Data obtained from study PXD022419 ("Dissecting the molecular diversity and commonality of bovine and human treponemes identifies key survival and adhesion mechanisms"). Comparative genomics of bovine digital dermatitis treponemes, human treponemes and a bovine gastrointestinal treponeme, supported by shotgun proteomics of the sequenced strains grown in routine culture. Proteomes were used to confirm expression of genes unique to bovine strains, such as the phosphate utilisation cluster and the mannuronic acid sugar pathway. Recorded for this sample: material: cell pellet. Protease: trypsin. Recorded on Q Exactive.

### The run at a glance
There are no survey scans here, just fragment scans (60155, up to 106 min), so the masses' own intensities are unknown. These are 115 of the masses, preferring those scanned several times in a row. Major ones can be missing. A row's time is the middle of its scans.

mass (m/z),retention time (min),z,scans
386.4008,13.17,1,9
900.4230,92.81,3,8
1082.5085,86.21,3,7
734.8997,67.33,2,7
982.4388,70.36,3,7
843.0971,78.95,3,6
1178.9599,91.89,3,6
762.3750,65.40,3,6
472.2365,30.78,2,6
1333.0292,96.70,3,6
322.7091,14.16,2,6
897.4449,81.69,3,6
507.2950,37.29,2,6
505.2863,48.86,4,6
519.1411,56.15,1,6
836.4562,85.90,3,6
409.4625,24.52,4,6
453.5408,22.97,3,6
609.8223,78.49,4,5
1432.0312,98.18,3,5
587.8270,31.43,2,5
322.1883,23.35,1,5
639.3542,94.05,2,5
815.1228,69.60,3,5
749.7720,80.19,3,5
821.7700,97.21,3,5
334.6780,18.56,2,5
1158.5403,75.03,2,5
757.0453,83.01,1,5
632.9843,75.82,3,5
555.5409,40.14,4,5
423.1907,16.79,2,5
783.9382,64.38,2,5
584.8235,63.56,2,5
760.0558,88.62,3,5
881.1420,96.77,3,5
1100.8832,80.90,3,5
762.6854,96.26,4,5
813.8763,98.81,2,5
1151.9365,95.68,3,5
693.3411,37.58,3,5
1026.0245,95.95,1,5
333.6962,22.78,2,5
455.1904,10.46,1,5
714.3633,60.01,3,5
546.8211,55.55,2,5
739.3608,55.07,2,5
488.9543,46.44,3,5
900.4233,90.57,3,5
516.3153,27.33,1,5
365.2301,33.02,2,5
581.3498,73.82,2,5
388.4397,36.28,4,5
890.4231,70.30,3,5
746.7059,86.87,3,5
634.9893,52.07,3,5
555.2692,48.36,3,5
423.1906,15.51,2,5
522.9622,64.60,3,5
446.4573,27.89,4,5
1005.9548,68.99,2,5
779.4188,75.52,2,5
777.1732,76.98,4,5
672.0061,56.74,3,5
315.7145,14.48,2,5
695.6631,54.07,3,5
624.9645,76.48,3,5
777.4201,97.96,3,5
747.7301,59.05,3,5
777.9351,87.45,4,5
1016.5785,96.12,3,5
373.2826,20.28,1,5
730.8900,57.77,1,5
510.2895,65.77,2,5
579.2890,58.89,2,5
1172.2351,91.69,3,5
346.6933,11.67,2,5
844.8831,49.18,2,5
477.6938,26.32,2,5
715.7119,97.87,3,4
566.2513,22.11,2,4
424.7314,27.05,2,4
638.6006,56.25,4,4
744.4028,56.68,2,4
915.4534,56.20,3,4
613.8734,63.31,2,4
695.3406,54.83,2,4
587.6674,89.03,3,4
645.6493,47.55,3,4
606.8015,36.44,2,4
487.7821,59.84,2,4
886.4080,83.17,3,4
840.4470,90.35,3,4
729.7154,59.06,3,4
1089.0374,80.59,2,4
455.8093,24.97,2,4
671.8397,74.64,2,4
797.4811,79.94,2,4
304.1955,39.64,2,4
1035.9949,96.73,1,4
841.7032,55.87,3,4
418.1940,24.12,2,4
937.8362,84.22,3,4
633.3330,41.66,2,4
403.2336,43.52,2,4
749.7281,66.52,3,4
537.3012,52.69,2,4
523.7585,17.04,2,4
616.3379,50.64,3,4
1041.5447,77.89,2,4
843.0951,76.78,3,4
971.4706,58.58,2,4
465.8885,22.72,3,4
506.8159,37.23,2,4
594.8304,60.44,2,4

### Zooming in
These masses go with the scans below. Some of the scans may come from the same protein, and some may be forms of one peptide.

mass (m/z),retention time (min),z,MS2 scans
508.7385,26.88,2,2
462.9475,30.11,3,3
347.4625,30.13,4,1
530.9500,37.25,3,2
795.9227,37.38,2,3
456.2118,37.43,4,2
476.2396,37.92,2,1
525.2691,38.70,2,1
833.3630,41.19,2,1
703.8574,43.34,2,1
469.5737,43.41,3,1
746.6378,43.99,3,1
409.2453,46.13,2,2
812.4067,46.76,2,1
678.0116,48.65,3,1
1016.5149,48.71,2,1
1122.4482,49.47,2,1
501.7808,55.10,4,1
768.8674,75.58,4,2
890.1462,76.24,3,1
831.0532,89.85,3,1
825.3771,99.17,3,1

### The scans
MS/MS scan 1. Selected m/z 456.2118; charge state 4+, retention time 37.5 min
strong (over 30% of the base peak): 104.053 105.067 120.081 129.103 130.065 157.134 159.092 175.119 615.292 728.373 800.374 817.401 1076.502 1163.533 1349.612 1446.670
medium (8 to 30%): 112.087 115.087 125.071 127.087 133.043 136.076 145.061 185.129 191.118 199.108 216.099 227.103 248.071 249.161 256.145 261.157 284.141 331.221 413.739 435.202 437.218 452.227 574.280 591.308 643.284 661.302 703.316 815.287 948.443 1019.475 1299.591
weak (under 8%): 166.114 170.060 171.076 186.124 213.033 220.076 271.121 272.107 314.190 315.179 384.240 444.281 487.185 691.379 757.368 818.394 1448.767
Peptide matches:
1) SC[+57.0215]KPWSGAMPEMERR - 0.99
Protein: 2-hydroxyacyl-CoA dehydratase subunit D (fldB, A0A0B7GS50, Treponema phagedenis)
Fragment annotation: imm(M) at 104.053, imm(R-NH3) at 112.087, imm(C(cam)) at 133.043, internal SG at 145.061, imm(W) at 159.092, y(2) 2+ at 166.114, y(1) at 175.119, internal PE-CO at 199.108, internal SGA at 216.099, a(2) at 220.076, internal PE at 227.103, b(2) at 248.071, internal PW-CO at 256.145, internal PW at 284.141, y(2) at 331.221, internal PEME at 487.185, y(4)-NH3 at 574.280, y(4) at 591.308, y(5)-NH3 at 703.316, y(6)-NH3 at 800.374, y(6) at 817.401, y(7) at 948.443, y(8) at 1019.475, y(9) at 1076.502, y(10) at 1163.533, y(11) at 1349.612, y(12) at 1446.670

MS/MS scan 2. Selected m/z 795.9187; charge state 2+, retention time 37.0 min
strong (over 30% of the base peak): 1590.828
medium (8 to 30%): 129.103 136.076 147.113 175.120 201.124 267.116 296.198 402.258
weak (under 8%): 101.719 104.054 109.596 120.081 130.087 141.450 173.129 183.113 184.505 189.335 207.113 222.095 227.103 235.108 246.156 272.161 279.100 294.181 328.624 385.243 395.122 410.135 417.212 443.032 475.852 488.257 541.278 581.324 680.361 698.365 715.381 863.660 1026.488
Peptide matches:
1) ISLAYAAGEPTDARR - 0.90
Protein: 2-hydroxyacyl-CoA dehydratase subunit D (fldB, A0A0B7GS50, Treponema phagedenis)
Fragment annotation: imm(Y) at 136.076, a(2) at 173.129, y(1) at 175.120, b(2)-H2O at 183.113, b(2) at 201.124, internal SLA at 272.161, b(3)-H2O at 296.198, b(4) at 385.243, y(3) at 402.258, internal PTDAR at 541.278, y(6)-NH3 at 698.365, y(6) at 715.381, y(10)-NH3 at 1026.488, p at 1590.828

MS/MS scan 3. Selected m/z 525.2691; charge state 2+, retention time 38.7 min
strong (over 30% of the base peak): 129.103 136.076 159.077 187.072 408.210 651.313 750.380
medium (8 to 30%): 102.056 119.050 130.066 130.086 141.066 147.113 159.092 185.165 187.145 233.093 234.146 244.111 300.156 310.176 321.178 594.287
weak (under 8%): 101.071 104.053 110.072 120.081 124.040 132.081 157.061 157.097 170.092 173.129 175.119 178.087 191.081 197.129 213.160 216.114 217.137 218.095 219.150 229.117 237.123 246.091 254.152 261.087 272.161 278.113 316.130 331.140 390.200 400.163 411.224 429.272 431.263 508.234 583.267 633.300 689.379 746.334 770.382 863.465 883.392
Peptide matches:
1) GELVGWSSSK - 0.99
Protein: 2-hydroxyacyl-CoA dehydratase subunit D (fldB, A0A0B7GS50, Treponema phagedenis)
Fragment annotation: imm(E) at 102.056, y(1)-H2O at 129.103, y(1)-NH3 at 130.086, y(1) at 147.113, internal VG at 157.097, a(2) at 159.077, imm(W) at 159.092, internal LV-CO at 185.165, b(2) at 187.072, internal LV at 213.160, y(2) at 234.146, a(3) at 272.161, b(3) at 300.156, y(3) at 321.178, internal GWS at 331.140, y(4)-H2O at 390.200, y(4) at 408.210, y(5) at 594.287, y(6)-H2O at 633.300, y(6) at 651.313, y(7) at 750.380, y(8) at 863.465

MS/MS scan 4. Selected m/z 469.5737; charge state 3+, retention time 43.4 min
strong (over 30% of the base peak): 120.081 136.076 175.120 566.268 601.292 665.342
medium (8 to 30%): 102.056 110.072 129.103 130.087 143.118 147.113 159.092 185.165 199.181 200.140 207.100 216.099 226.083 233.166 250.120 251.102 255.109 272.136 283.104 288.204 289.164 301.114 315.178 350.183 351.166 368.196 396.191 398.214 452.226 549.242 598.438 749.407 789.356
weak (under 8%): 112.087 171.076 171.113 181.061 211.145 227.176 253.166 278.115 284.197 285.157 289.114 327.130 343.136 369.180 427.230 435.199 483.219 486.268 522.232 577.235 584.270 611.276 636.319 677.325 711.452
Peptide matches:
1) ENGISGALVNYNR - 0.99
Protein: 2-hydroxyacyl-CoA dehydratase subunit D (fldB, A0A0B7GS50, Treponema phagedenis)
Fragment annotation: a(1) at 102.056, imm(R-NH3) at 112.087, imm(Y) at 136.076, internal GI-CO at 143.118, internal GI at 171.113, y(1) at 175.120, a(2) at 216.099, b(2)-H2O at 226.083, internal NY-CO at 250.120, y(2)-NH3 at 272.136, internal NY at 278.115, b(3)-H2O at 283.104, internal ALV at 284.197, internal NGI at 285.157, y(2) at 289.164, b(3) at 301.114, b(4)-H2O at 396.191, y(3)-NH3 at 435.199, y(3) at 452.226, b(5)-H2O at 483.219, y(4)-NH3 at 549.242, y(4) at 566.268, b(7)-H2O at 611.276, y(5) at 665.342
Another precursor seems to contribute: IRTDDMGILIITHHNK/4 at m/z 470.01, with y(1) at 147.113, y(3) at 398.214, b(4) at 486.268, b(5) at 601.292, y(5) at 636.319, y(6) at 749.407, b(7) at 789.356

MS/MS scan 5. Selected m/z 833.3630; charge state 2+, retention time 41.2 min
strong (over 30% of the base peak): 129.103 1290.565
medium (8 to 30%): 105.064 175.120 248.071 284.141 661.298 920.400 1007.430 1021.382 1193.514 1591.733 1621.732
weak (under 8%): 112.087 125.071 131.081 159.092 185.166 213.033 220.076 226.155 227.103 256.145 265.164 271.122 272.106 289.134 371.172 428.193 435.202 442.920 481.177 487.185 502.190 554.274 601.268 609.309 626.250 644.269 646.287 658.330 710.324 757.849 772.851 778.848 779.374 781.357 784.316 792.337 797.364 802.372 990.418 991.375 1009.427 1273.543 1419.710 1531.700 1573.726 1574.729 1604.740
Compared with scan 1, the neutral mass is about 156.11 Da lighter. Shared peaks include scan 1's b(2) and y(1). Shifted by that mass: scan 1's y(4) to 435.202 (y(3) here), y(6) to 661.298 (y(5) here), y(7) to 792.337 (y(6) here), y(9) to 920.400 (y(8) here), y(10) to 1007.430 (y(9) here).
Peptide matches:
1) SC[+57.0215]KPWSGAMPEMER - 0.99
Protein: 2-hydroxyacyl-CoA dehydratase subunit D (fldB, A0A0B7GS50, Treponema phagedenis)
Fragment annotation: imm(R-NH3) at 112.087, imm(W) at 159.092, y(1) at 175.120, a(2) at 220.076, internal KP at 226.155, internal PE at 227.103, b(2) at 248.071, internal PW-CO at 256.145, internal PW at 284.141, internal C[+57.0215]K at 289.134, internal PWS at 371.172, internal PWSG at 428.193, y(3) at 435.202, internal PEME at 487.185, y(5)-NH3 at 644.269, y(5) at 661.298, y(6) at 792.337, y(8) at 920.400, y(9) at 1007.430, y(10) at 1193.514, y(11)-NH3 at 1273.543, y(11) at 1290.565

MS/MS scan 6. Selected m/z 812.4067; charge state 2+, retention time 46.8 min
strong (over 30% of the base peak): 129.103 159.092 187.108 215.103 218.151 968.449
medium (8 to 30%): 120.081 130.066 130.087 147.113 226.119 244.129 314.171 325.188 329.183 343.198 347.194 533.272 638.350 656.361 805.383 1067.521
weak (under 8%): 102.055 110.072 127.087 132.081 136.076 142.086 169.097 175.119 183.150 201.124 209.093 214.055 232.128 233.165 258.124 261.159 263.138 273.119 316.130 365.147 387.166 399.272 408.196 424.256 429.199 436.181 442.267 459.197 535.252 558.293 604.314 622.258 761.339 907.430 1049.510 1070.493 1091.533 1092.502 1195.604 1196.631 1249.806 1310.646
Peptide matches:
1) DVVDKVYSNAWEAK - 0.99
Protein: 2-hydroxyacyl-CoA dehydratase subunit D (fldB, A0A0B7GS50, Treponema phagedenis)
Fragment annotation: imm(E) at 102.055, y(1)-H2O at 129.103, y(1)-NH3 at 130.087, imm(Y) at 136.076, y(1) at 147.113, imm(W) at 159.092, a(2) at 187.108, y(2)-NH3 at 201.124, b(2) at 215.103, y(2) at 218.151, internal DK at 244.129, internal AW at 258.124, internal VY at 263.138, internal SNA at 273.119, b(3) at 314.171, internal WE at 316.130, y(3)-H2O at 329.183, internal VDK at 343.198, y(3) at 347.194, internal YSN at 365.147, internal AWE at 387.166, b(4) at 429.199, internal YSNA at 436.181, internal VVDK at 442.267, internal SNAW at 459.197, y(4) at 533.272, y(5) at 604.314, b(6)-H2O at 638.350, b(6) at 656.361, y(7) at 805.383, y(8) at 968.449, y(9)-H2O at 1049.510, y(9) at 1067.521, b(10) at 1091.533, y(10) at 1195.604, y(11) at 1310.646

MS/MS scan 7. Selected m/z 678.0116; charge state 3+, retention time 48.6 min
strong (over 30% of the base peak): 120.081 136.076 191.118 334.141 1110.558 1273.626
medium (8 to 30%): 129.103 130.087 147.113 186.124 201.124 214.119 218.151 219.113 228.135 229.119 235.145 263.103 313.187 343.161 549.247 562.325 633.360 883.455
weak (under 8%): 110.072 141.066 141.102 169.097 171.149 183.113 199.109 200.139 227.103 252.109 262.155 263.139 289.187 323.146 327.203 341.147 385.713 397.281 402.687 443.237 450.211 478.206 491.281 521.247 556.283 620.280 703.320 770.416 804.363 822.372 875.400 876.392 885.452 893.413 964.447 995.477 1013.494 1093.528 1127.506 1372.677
Peptide matches:
1) AFDLNVVYPENHAATTAAK - 0.99
Protein: 2-hydroxyacyl-CoA dehydratase subunit D (fldB, A0A0B7GS50, Treponema phagedenis)
Fragment annotation: imm(H) at 110.072, imm(F) at 120.081, y(1)-H2O at 129.103, y(1)-NH3 at 130.087, imm(Y) at 136.076, y(1) at 147.113, internal NV-CO at 186.124, a(2) at 191.118, internal PE-CO at 199.109, y(2)-H2O at 200.139, y(2)-NH3 at 201.124, internal NV at 214.119, y(2) at 218.151, b(2) at 219.113, internal PE at 227.103, internal LN at 228.135, internal DL at 229.119, internal VY-CO at 235.145, internal NH at 252.109, internal FD at 263.103, internal VY at 263.139, y(3) at 289.187, internal NVV at 313.187, internal NHA at 323.146, internal LNV at 327.203, b(3) at 334.141, internal PEN at 341.147, internal DLN at 343.161, y(8) 2+ at 385.713, internal PENH at 478.206, y(5) at 491.281, internal PENHA at 549.247, y(6) at 562.325, internal PENHAA at 620.280, y(7) at 633.360, y(8) at 770.416, y(10) at 1013.494, y(11)-NH3 at 1093.528, y(11) at 1110.558, y(12) at 1273.626, y(13) at 1372.677

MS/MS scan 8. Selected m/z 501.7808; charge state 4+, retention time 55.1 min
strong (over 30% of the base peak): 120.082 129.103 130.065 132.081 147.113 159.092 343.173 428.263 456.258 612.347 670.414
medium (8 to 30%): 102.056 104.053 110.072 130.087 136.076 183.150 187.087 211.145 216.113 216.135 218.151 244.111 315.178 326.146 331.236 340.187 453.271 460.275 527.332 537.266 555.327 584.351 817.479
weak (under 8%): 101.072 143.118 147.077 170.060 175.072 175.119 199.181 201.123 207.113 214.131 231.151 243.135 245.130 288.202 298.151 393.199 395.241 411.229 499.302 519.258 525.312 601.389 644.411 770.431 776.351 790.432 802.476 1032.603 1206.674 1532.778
Peptide matches:
1) RGELVGWSSSKFPIELAK - 0.99
Protein: 2-hydroxyacyl-CoA dehydratase subunit D (fldB, A0A0B7GS50, Treponema phagedenis)
Fragment annotation: imm(E) at 102.056, imm(F) at 120.082, y(1)-H2O at 129.103, y(1)-NH3 at 130.087, internal SS-CO at 147.077, y(1) at 147.113, imm(W) at 159.092, internal SS at 175.072, internal PI-CO at 183.150, y(2)-NH3 at 201.123, internal PI at 211.145, b(2) at 214.131, internal GW-CO at 216.113, internal SK at 216.135, y(2) at 218.151, internal EL at 243.135, internal GW at 244.111, internal FP at 245.130, a(3) at 315.178, b(3)-NH3 at 326.146, y(3) at 331.236, internal PIE at 340.187, b(3) at 343.173, a(4) at 428.263, internal PIEL at 453.271, b(4) at 456.258, y(4) at 460.275, a(5) at 527.332, b(5) at 555.327, a(6) at 584.351, b(6) at 612.347, y(6) at 670.414, y(7) at 817.479, y(9) at 1032.603, y(11) at 1206.674

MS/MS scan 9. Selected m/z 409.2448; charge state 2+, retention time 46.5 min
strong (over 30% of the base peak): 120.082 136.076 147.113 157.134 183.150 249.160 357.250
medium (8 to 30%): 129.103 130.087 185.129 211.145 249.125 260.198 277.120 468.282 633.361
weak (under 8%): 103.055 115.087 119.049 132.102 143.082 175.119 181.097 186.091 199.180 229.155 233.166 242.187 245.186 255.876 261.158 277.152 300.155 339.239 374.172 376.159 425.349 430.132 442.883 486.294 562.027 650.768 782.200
Peptide matches:
1) ALFEPLK - 0.99
Protein: 2-hydroxyacyl-CoA dehydratase subunit D (fldB, A0A0B7GS50, Treponema phagedenis)
Fragment annotation: imm(F) at 120.082, y(1)-H2O at 129.103, y(1)-NH3 at 130.087, y(1) at 147.113, a(2) at 157.134, internal PL-CO at 183.150, b(2) at 185.129, internal PL at 211.145, y(2)-H2O at 242.187, internal FE-CO at 249.125, y(2) at 260.198, internal FE at 277.120, y(3)-H2O at 339.239, y(3) at 357.250, internal FEP at 374.172, y(4)-H2O at 468.282, y(4) at 486.294, y(5) at 633.361

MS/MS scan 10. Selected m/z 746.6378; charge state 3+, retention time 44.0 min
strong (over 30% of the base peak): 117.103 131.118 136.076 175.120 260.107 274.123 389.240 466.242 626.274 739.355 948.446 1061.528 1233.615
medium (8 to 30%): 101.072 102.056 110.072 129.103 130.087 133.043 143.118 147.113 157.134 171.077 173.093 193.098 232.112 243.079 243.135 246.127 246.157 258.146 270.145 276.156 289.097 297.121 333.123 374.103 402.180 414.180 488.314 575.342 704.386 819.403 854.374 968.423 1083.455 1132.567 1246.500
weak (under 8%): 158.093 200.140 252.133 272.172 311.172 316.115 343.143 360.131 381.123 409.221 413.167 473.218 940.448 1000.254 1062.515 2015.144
Peptide matches:
1) LC[+57.0215]QAAEDM[+15.9949]GYDNDIC[+57.0215]GYAR - 0.99
Protein: 2-hydroxyacyl-CoA dehydratase subunit D (fldB, A0A0B7GS50, Treponema phagedenis)
Fragment annotation: imm(Q) at 101.072, imm(E) at 102.056, imm(C(cam)) at 133.043, imm(Y) at 136.076, y(1)-NH3 at 158.093, y(1) at 175.120, a(2) at 246.127, y(2) at 246.157, b(2) at 274.123, internal AED at 316.115, internal C[+57.0215]QA at 360.131, internal C[+57.0215]GY at 381.123, b(3) at 402.180, y(3) at 409.221, y(4) at 466.242, b(4) at 473.218, y(5) at 626.274, y(6) at 739.355, y(7) at 854.374, y(8) at 968.423, y(9) at 1083.455
Another precursor seems to contribute: VC[+57.0215]TALEDESVLEK/2 at m/z 746.87, with y(1) at 147.113, b(2) at 260.107, y(2) at 276.156, y(3) at 389.240, y(5) at 575.342, y(6) at 704.386, y(11) at 1233.615

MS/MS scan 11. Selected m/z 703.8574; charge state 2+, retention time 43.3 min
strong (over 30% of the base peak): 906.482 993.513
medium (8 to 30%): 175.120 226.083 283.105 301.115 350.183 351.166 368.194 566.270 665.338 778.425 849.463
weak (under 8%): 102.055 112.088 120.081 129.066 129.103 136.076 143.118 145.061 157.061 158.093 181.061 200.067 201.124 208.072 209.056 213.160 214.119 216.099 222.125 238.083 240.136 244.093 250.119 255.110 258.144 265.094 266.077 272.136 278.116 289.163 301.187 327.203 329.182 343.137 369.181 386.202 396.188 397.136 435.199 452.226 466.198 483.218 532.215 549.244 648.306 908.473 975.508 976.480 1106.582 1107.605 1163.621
The same neutral mass as scan 4, in a different charge state and at about the same time. Recurring here: scan 4's b(3), y(1), y(2), y(3), y(4) and y(5).
Peptide matches:
1) ENGISGALVNYNR - 0.99
Protein: 2-hydroxyacyl-CoA dehydratase subunit D (fldB, A0A0B7GS50, Treponema phagedenis)
Fragment annotation: a(1) at 102.055, imm(R-NH3) at 112.088, internal GA at 129.066, imm(Y) at 136.076, internal SG at 145.061, y(1)-NH3 at 158.093, y(1) at 175.120, internal IS at 201.124, internal LV at 213.160, internal VN at 214.119, a(2) at 216.099, b(2)-H2O at 226.083, internal GIS-H2O at 240.136, b(2) at 244.093, internal NY-CO at 250.119, internal GIS at 258.144, y(2)-NH3 at 272.136, internal NY at 278.116, b(3)-H2O at 283.105, y(2) at 289.163, b(3) at 301.115, internal LVN at 327.203, internal ISGA at 329.182, b(4)-H2O at 396.188, y(3)-NH3 at 435.199, y(3) at 452.226, b(5)-H2O at 483.218, y(4)-NH3 at 549.244, y(4) at 566.270, y(5)-NH3 at 648.306, y(5) at 665.338, y(6) at 778.425, y(7) at 849.463, y(8) at 906.482, y(9)-H2O at 975.508, y(9)-NH3 at 976.480, y(9) at 993.513, y(11) at 1163.621

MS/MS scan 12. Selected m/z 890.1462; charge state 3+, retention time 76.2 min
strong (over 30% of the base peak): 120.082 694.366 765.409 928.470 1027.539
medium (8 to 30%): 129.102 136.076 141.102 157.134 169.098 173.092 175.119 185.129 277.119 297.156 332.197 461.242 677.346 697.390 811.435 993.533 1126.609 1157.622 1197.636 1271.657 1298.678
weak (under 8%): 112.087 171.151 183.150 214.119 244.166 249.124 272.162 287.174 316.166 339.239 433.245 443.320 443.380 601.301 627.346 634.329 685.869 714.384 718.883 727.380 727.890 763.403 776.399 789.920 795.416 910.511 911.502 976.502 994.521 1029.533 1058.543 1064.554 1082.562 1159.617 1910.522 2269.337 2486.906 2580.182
Peptide matches:
1) ALFEPLKDSGVNVTAVVYAPAFGFR - 0.99
Protein: 2-hydroxyacyl-CoA dehydratase subunit D (fldB, A0A0B7GS50, Treponema phagedenis)
Fragment annotation: imm(R-NH3) at 112.087, imm(F) at 120.082, imm(Y) at 136.076, internal AP-CO at 141.102, a(2) at 157.134, internal AP at 169.098, internal TA at 173.092, y(1) at 175.119, b(2) at 185.129, internal VN at 214.119, internal FE-CO at 249.124, internal VTA at 272.162, internal FE at 277.119, internal PAF at 316.166, b(3) at 332.197, internal PLK at 339.239, a(4) at 433.245, b(4) at 461.242, y(6)-NH3 at 677.346, b(13) 2+ at 685.869, y(6) at 694.366, b(14)-H2O 2+ at 727.380, b(14)-NH3 2+ at 727.890, b(15)-NH3 2+ at 763.403, y(7) at 765.409, y(8) at 928.470, y(9) at 1027.539, b(10) at 1058.543, y(10) at 1126.609, b(11) at 1157.622, y(11) at 1197.636, b(12) at 1271.657, y(12) at 1298.678

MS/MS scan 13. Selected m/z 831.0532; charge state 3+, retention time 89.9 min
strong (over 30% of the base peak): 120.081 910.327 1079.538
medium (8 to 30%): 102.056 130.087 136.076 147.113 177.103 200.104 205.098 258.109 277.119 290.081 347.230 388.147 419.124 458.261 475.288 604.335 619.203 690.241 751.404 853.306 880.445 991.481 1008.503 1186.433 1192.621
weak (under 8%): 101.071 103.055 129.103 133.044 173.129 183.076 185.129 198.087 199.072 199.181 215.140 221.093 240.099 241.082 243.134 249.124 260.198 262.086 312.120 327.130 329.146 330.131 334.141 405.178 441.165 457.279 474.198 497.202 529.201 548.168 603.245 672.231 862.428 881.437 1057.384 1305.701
Peptide matches:
1) C[+57.0215]EEEAAYGFELLAQEFEQSIK - 0.99
Protein: 2-hydroxyacyl-CoA dehydratase subunit D (fldB, A0A0B7GS50, Treponema phagedenis)
Fragment annotation: imm(Q) at 101.071, imm(E) at 102.056, imm(F) at 120.081, y(1)-H2O at 129.103, y(1)-NH3 at 130.087, a(1) at 133.044, imm(Y) at 136.076, y(1) at 147.113, internal GF-CO at 177.103, internal LA at 185.129, internal AQ at 200.104, internal GF at 205.098, internal EL-CO at 215.140, internal YG at 221.093, internal QE-H2O at 240.099, internal EL at 243.134, internal FE-CO at 249.124, internal QE at 258.109, y(2) at 260.198, a(2) at 262.086, internal FE at 277.119, b(2) at 290.081, internal EEA-H2O at 312.120, internal AQE at 329.146, internal EEA at 330.131, internal GFE at 334.141, y(3) at 347.230, internal QEF at 405.178, b(3) at 419.124, y(4)-H2O at 457.279, y(4)-NH3 at 458.261, y(4) at 475.288, internal YGFE at 497.202, b(4) at 548.168, y(5) at 604.335, b(5) at 619.203, b(6)-H2O at 672.231, b(6) at 690.241, y(6) at 751.404, b(7) at 853.306, y(7)-H2O at 862.428, y(7) at 880.445, b(8) at 910.327, y(8)-NH3 at 991.481, y(8) at 1008.503, y(9) at 1079.538, b(10) at 1186.433, y(10) at 1192.621, y(11) at 1305.701

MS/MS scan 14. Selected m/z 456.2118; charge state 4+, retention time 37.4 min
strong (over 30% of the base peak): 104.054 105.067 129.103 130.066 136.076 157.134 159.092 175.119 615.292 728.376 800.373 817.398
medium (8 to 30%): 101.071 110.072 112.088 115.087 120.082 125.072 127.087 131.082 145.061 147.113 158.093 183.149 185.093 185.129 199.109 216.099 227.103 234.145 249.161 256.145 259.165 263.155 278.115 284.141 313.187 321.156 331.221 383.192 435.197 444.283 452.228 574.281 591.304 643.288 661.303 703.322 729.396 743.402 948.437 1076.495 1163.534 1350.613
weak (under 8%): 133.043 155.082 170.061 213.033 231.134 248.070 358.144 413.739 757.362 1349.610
Same precursor as scan 1 and at about the same time. Shared peaks include scan 1's y(1), y(2), y(4), y(6), y(7), y(9), y(10) and y(11).
Peptide matches:
1) SC[+57.0215]KPWSGAMPEMERR - 0.99
Protein: 2-hydroxyacyl-CoA dehydratase subunit D (fldB, A0A0B7GS50, Treponema phagedenis)
Fragment annotation: imm(M) at 104.054, imm(R-NH3) at 112.088, imm(C(cam)) at 133.043, y(1)-NH3 at 158.093, imm(W) at 159.092, y(1) at 175.119, internal SGA at 216.099, b(2) at 248.070, y(2) at 331.221, internal MPE at 358.144, y(4)-NH3 at 574.281, y(4) at 591.304, internal PEMER at 643.288, y(5)-NH3 at 703.322, y(6)-NH3 at 800.373, y(6) at 817.398, y(7) at 948.437, y(9) at 1076.495, y(10) at 1163.534, y(11) at 1349.610, y(11) M+1 at 1350.613

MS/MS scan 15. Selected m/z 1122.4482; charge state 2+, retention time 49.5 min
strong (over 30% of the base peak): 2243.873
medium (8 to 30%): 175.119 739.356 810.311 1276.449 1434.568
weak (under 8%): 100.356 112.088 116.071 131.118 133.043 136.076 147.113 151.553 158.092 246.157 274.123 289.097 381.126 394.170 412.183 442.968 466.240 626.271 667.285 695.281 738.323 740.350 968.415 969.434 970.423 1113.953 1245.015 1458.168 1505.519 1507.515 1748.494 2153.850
Against scan 10, the neutral mass is about 5.99 Da heavier. Shared peaks include scan 10's b(2), y(1), y(2), y(4), y(5), y(6) and y(8).
Peptide matches:
1) LC[+57.0215]QAAEDMGYDNDIC[+57.0215]GYAR with a sodium ion in place of a proton (+21.982 Da); the site is not settled - 0.90
Protein: 2-hydroxyacyl-CoA dehydratase subunit D (fldB, A0A0B7GS50, Treponema phagedenis)
Fragment annotation: imm(R-NH3) at 112.088, imm(C(cam)) at 133.043, imm(Y) at 136.076, y(1)-NH3 at 158.092, y(1) at 175.119, y(2) at 246.157, b(2) at 274.123, internal C[+57.0215]Q at 289.097, internal C[+57.0215]GY at 381.126, y(4) at 466.240, y(5) at 626.271, a(6) at 667.285, b(6) at 695.281, y(6) at 739.356, b(7) at 810.311, y(8) at 968.415, b(11) at 1276.449, y(12) at 1434.568, b(13) at 1505.519, p at 2243.873

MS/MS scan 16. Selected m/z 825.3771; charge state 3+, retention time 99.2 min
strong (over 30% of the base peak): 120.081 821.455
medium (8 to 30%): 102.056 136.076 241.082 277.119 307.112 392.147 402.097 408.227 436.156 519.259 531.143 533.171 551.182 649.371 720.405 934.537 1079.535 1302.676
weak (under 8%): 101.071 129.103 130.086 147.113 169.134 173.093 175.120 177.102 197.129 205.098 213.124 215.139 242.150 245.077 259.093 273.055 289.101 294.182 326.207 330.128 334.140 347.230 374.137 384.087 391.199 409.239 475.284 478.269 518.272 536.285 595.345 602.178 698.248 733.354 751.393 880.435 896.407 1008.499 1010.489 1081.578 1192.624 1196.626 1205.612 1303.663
Compared with scan 13, the neutral mass is about 17.03 Da lighter. The peaks in common include that scan's y(1), y(3), y(4), y(6), y(7), y(8), y(9) and y(10). Moved by the same mass: that scan's b(2) to 273.055, b(3) to 402.097, b(4) to 531.143, b(5) to 602.178.
Peptide matches:
1) C[+39.9949]EEEAAYGFELLAQEFEQSIK - 0.75
Protein: 2-hydroxyacyl-CoA dehydratase subunit D (fldB, A0A0B7GS50, Treponema phagedenis), if the peptide is right
Fragment annotation: imm(Q) at 101.071, imm(E) at 102.056, imm(F) at 120.081, y(1)-H2O at 129.103, y(1)-NH3 at 130.086, imm(Y) at 136.076, y(1) at 147.113, b(2) at 273.055, internal EEA at 330.128, internal GFE at 334.140, y(3) at 347.230, b(3)-H2O at 384.087, b(3) at 402.097, y(4) at 475.284, b(4) at 531.143, b(5) at 602.178, y(6) at 751.393, y(7) at 880.435, y(8) at 1008.499, y(9) at 1079.535, y(10) at 1192.624

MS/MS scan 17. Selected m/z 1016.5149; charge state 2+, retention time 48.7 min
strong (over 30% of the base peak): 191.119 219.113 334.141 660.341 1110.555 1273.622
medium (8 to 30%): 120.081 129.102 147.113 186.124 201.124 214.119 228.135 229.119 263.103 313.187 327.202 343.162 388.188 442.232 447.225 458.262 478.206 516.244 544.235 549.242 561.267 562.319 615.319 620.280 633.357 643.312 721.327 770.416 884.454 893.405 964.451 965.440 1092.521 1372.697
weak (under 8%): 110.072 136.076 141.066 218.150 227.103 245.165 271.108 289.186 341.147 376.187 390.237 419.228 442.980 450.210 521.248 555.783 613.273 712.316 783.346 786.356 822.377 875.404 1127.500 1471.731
Same neutral mass as scan 7, at another charge and at about the same time. The peaks in common include that scan's y(2), y(3), y(6), y(7), y(8), y(11), y(12) and y(13).
Peptide matches:
1) AFDLNVVYPENHAATTAAK - 0.99
Protein: 2-hydroxyacyl-CoA dehydratase subunit D (fldB, A0A0B7GS50, Treponema phagedenis)
Fragment annotation: imm(H) at 110.072, imm(F) at 120.081, y(1)-H2O at 129.102, imm(Y) at 136.076, y(1) at 147.113, internal NV-CO at 186.124, a(2) at 191.119, y(2)-NH3 at 201.124, internal NV at 214.119, y(2) at 218.150, b(2) at 219.113, internal PE at 227.103, internal LN at 228.135, internal DL at 229.119, internal FD at 263.103, y(3) at 289.186, internal NVV at 313.187, internal LNV at 327.202, b(3) at 334.141, internal PEN at 341.147, internal DLN at 343.162, internal FDL at 376.187, y(4) at 390.237, a(4) at 419.228, internal DLNV at 442.232, b(4) at 447.225, internal PENH at 478.206, b(5)-NH3 at 544.235, internal PENHA at 549.242, y(11) 2+ at 555.783, b(5) at 561.267, y(6) at 562.319, internal PENHAA at 620.280, y(7) at 633.357, b(6)-NH3 at 643.312, b(6) at 660.341, y(8) at 770.416, y(9) at 884.454, y(11) at 1110.555, y(12) at 1273.622, y(13) at 1372.697

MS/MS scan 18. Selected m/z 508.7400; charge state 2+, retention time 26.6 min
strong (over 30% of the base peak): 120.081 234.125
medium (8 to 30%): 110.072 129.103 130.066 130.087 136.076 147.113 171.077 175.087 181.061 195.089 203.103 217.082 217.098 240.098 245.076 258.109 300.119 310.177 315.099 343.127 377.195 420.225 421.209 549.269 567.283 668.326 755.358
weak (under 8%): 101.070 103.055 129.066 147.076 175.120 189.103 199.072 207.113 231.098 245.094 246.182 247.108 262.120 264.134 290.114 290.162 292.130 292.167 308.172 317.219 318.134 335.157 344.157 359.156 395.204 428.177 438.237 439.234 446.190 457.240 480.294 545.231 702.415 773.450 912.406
Peptide matches:
1) NFSTEQYK - 0.99
Protein: 2-hydroxyacyl-CoA dehydratase subunit D (fldB, A0A0B7GS50, Treponema phagedenis)
Fragment annotation: imm(Q) at 101.070, imm(F) at 120.081, y(1)-H2O at 129.103, y(1)-NH3 at 130.087, imm(Y) at 136.076, y(1) at 147.113, internal TE-CO at 203.103, internal TE at 231.098, a(2) at 234.125, internal EQ-H2O at 240.098, b(2)-NH3 at 245.094, internal EQ at 258.109, b(2) at 262.120, internal QY-CO at 264.134, internal QY at 292.130, y(2)-H2O at 292.167, y(2) at 310.177, internal TEQ at 359.156, y(3)-H2O at 420.225, y(3)-NH3 at 421.209, y(3) at 438.237, internal STEQ at 446.190, y(4)-H2O at 549.269, y(4) at 567.283, y(5) at 668.326, y(6) at 755.358

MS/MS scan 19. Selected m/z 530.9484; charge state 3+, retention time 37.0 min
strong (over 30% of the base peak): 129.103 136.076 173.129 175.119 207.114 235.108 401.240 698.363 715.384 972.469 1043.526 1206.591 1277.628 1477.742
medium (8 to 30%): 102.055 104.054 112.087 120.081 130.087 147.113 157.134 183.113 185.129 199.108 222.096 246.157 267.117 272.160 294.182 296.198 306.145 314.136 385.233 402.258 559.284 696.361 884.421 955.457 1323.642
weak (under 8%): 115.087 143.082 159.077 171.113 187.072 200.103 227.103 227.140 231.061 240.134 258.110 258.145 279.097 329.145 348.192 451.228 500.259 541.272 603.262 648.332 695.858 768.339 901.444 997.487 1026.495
Same neutral mass as scan 2, at another charge and at about the same time. Shared peaks include that scan's y(1), y(3) and y(6).
Peptide matches:
1) ISLAYAAGEPTDARR - 0.99
Protein: 2-hydroxyacyl-CoA dehydratase subunit D (fldB, A0A0B7GS50, Treponema phagedenis)
Fragment annotation: imm(E) at 102.055, imm(R-NH3) at 112.087, internal AA-CO at 115.087, imm(Y) at 136.076, internal AA at 143.082, internal LA-CO at 157.134, internal GE-CO at 159.077, internal PT-CO at 171.113, a(2) at 173.129, y(1) at 175.119, b(2)-H2O at 183.113, internal LA at 185.129, internal GE at 187.072, internal PT at 199.108, internal AAG at 200.103, internal AY-CO at 207.114, internal EP at 227.103, internal AY at 235.108, internal AGE at 258.110, internal SLA at 272.160, b(3)-H2O at 296.198, internal AYA at 306.145, internal PTD at 314.136, internal AAGE at 329.145, internal LAY at 348.192, y(3)-NH3 at 385.233, y(3) at 402.258, y(8) 2+ at 451.228, y(4)-NH3 at 500.259, internal PTDAR at 541.272, y(13) 2+ at 695.858, y(6)-NH3 at 698.363, y(6) at 715.384, y(8)-NH3 at 884.421, y(8) at 901.444, y(9)-NH3 at 955.457, y(10)-NH3 at 1026.495, y(10) at 1043.526, y(11) at 1206.591, y(12) at 1277.628, y(14) at 1477.742

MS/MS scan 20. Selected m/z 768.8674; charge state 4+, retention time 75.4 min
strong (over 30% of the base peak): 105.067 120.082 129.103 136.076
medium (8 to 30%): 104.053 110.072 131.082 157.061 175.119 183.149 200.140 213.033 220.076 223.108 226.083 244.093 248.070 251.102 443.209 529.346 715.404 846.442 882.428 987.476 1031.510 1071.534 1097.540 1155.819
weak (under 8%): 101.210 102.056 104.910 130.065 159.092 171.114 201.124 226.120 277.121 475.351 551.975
Peptide matches:
1) SC[+57.0215]SYMSAKPSPLSGFDLFNHMADIVAAR - 0.90
Protein: 2-hydroxyacyl-CoA dehydratase subunit D (fldB, A0A0B7GS50, Treponema phagedenis)
Fragment annotation: imm(M) at 104.053, imm(H) at 110.072, imm(F) at 120.082, imm(Y) at 136.076, internal VA at 171.114, y(1) at 175.119, internal AK at 200.140, internal LS at 201.124, a(2) at 220.076, internal SY-CO at 223.108, b(2) at 248.070, internal SY at 251.102, y(5) at 529.346, y(7) at 715.404, y(8) at 846.442, y(16) 2+ at 882.428, y(10) at 1097.540

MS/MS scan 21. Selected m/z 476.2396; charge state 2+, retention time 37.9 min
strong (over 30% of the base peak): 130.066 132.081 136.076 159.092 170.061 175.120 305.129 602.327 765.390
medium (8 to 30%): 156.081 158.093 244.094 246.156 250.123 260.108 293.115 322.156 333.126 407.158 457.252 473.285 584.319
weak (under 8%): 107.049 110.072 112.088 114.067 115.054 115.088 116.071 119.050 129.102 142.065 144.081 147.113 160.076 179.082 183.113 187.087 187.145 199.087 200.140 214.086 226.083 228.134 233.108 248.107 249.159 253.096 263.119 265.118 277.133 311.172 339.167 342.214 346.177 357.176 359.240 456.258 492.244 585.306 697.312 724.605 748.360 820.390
Peptide matches:
1) WYENIAR - 0.99
Protein: 2-hydroxyacyl-CoA dehydratase subunit D (fldB, A0A0B7GS50, Treponema phagedenis)
Fragment annotation: imm(R-NH3) at 112.088, imm(Y) at 136.076, y(1)-NH3 at 158.093, imm(W) at 159.092, y(1) at 175.120, internal NI-CO at 200.140, internal EN-H2O at 226.083, internal NI at 228.134, internal EN at 244.094, y(2) at 246.156, internal YE-CO at 265.118, internal YE at 293.115, a(2) at 322.156, internal ENI-H2O at 339.167, y(3)-NH3 at 342.214, internal ENI at 357.176, y(3) at 359.240, internal YEN at 407.158, y(4)-NH3 at 456.258, y(4) at 473.285, y(5)-H2O at 584.319, y(5)-NH3 at 585.306, y(5) at 602.327, y(6)-NH3 at 748.360, y(6) at 765.390

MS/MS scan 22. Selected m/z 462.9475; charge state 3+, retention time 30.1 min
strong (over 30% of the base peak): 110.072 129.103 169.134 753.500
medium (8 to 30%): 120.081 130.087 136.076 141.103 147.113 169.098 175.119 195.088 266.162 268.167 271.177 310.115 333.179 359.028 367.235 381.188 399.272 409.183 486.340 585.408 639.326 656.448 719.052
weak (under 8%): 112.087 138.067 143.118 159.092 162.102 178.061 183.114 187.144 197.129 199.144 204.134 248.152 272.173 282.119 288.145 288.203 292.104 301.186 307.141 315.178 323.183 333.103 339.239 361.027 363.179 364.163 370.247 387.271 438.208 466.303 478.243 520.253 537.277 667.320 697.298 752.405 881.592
Peptide matches:
1) PVDGHKPAVVVLR - 0.99
Protein: 2-hydroxyacyl-CoA dehydratase subunit D (fldB, A0A0B7GS50, Treponema phagedenis)
Fragment annotation: imm(H) at 110.072, imm(R-NH3) at 112.087, internal PA-CO at 141.103, internal PA at 169.098, a(2) at 169.134, y(1) at 175.119, internal GH at 195.088, b(2) at 197.129, internal VV at 199.144, internal HK at 266.162, internal PAV at 268.167, y(2)-NH3 at 271.177, y(2) at 288.203, internal DGH at 310.115, internal GHK at 323.183, internal PAVV at 367.235, y(3)-NH3 at 370.247, y(3) at 387.271, internal VDGH at 409.183, internal DGHK at 438.208, internal PAVVV at 466.303, y(4) at 486.340, y(5) at 585.408, y(6) at 656.448, y(7) at 753.500, y(8) at 881.592

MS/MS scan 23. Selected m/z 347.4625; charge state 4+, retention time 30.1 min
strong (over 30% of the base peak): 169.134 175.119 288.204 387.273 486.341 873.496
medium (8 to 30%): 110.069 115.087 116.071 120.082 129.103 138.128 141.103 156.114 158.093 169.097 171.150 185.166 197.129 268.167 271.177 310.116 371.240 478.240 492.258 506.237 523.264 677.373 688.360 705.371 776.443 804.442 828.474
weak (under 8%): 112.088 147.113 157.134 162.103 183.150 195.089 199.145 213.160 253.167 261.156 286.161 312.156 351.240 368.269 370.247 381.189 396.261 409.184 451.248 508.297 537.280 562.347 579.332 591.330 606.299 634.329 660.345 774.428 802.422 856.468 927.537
The same neutral mass as scan 22, at another charge and at about the same time. Recurring here: scan 22's b(2), y(1), y(2), y(3) and y(4).
Peptide matches:
1) PVDGHKPAVVVLR - 0.99
Protein: 2-hydroxyacyl-CoA dehydratase subunit D (fldB, A0A0B7GS50, Treponema phagedenis)
Fragment annotation: imm(R-NH3) at 112.088, internal PA-CO at 141.103, y(1)-NH3 at 158.093, internal PA at 169.097, a(2) at 169.134, internal VV-CO at 171.150, y(1) at 175.119, internal VL-CO at 185.166, internal GH at 195.089, b(2) at 197.129, internal VV at 199.145, internal VL at 213.160, internal PAV at 268.167, y(2)-NH3 at 271.177, y(2) at 288.204, internal DGH at 310.116, b(3) at 312.156, y(3)-NH3 at 370.247, y(3) at 387.273, internal KPAV at 396.261, internal VDGH at 409.184, b(9) 2+ at 451.248, a(5) at 478.240, y(4) at 486.341, b(5) at 506.237, b(6) at 634.329, a(8) at 774.428, b(8) at 802.422

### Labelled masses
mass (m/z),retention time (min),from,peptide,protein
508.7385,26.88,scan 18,NFSTEQYK,fldB
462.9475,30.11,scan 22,PVDGHKPAVVVLR,fldB
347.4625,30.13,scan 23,PVDGHKPAVVVLR,fldB
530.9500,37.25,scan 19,ISLAYAAGEPTDARR,fldB
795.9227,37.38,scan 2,ISLAYAAGEPTDARR,fldB
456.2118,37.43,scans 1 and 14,SC[+57.0215]KPWSGAMPEMERR,fldB
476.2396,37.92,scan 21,WYENIAR,fldB
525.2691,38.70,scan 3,GELVGWSSSK,fldB
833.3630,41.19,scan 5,SC[+57.0215]KPWSGAMPEMER,fldB
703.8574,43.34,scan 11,ENGISGALVNYNR,fldB
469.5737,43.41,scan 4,ENGISGALVNYNR,fldB
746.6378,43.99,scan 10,LC[+57.0215]QAAEDM[+15.9949]GYDNDIC[+57.0215]GYAR,fldB
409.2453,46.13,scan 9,ALFEPLK,fldB
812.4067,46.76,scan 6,DVVDKVYSNAWEAK,fldB
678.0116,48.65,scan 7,AFDLNVVYPENHAATTAAK,fldB
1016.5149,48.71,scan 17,AFDLNVVYPENHAATTAAK,fldB
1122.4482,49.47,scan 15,LC[+57.0215]QAAEDMGYDNDIC[+57.0215]GYAR with a sodium ion in place of a proton (+21.982 Da); the site is not settled,fldB
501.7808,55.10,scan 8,RGELVGWSSSKFPIELAK,fldB
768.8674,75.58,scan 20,SC[+57.0215]SYMSAKPSPLSGFDLFNHMADIVAAR,fldB
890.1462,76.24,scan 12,ALFEPLKDSGVNVTAVVYAPAFGFR,fldB
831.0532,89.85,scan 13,C[+57.0215]EEEAAYGFELLAQEFEQSIK,fldB
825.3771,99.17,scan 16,C[+39.9949]EEEAAYGFELLAQEFEQSIK (uncertain),"fldB, if the peptide is right"

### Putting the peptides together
- Scans 1, 2, 3, 4, 5, 6, 7, 8, 9, 10, 11, 12, 13, 14, 15, 17, 18, 19, 20, 21, 22 and 23: 16 peptides of 2-hydroxyacyl-CoA dehydratase subunit D (fldB, A0A0B7GS50, Treponema phagedenis). These scans cover residues 14-40, 42-78, 84-117, 137-143, 211-259, 286-310, 343-370 and 391-398 of its 440 residues. Scan 16 may belong here too.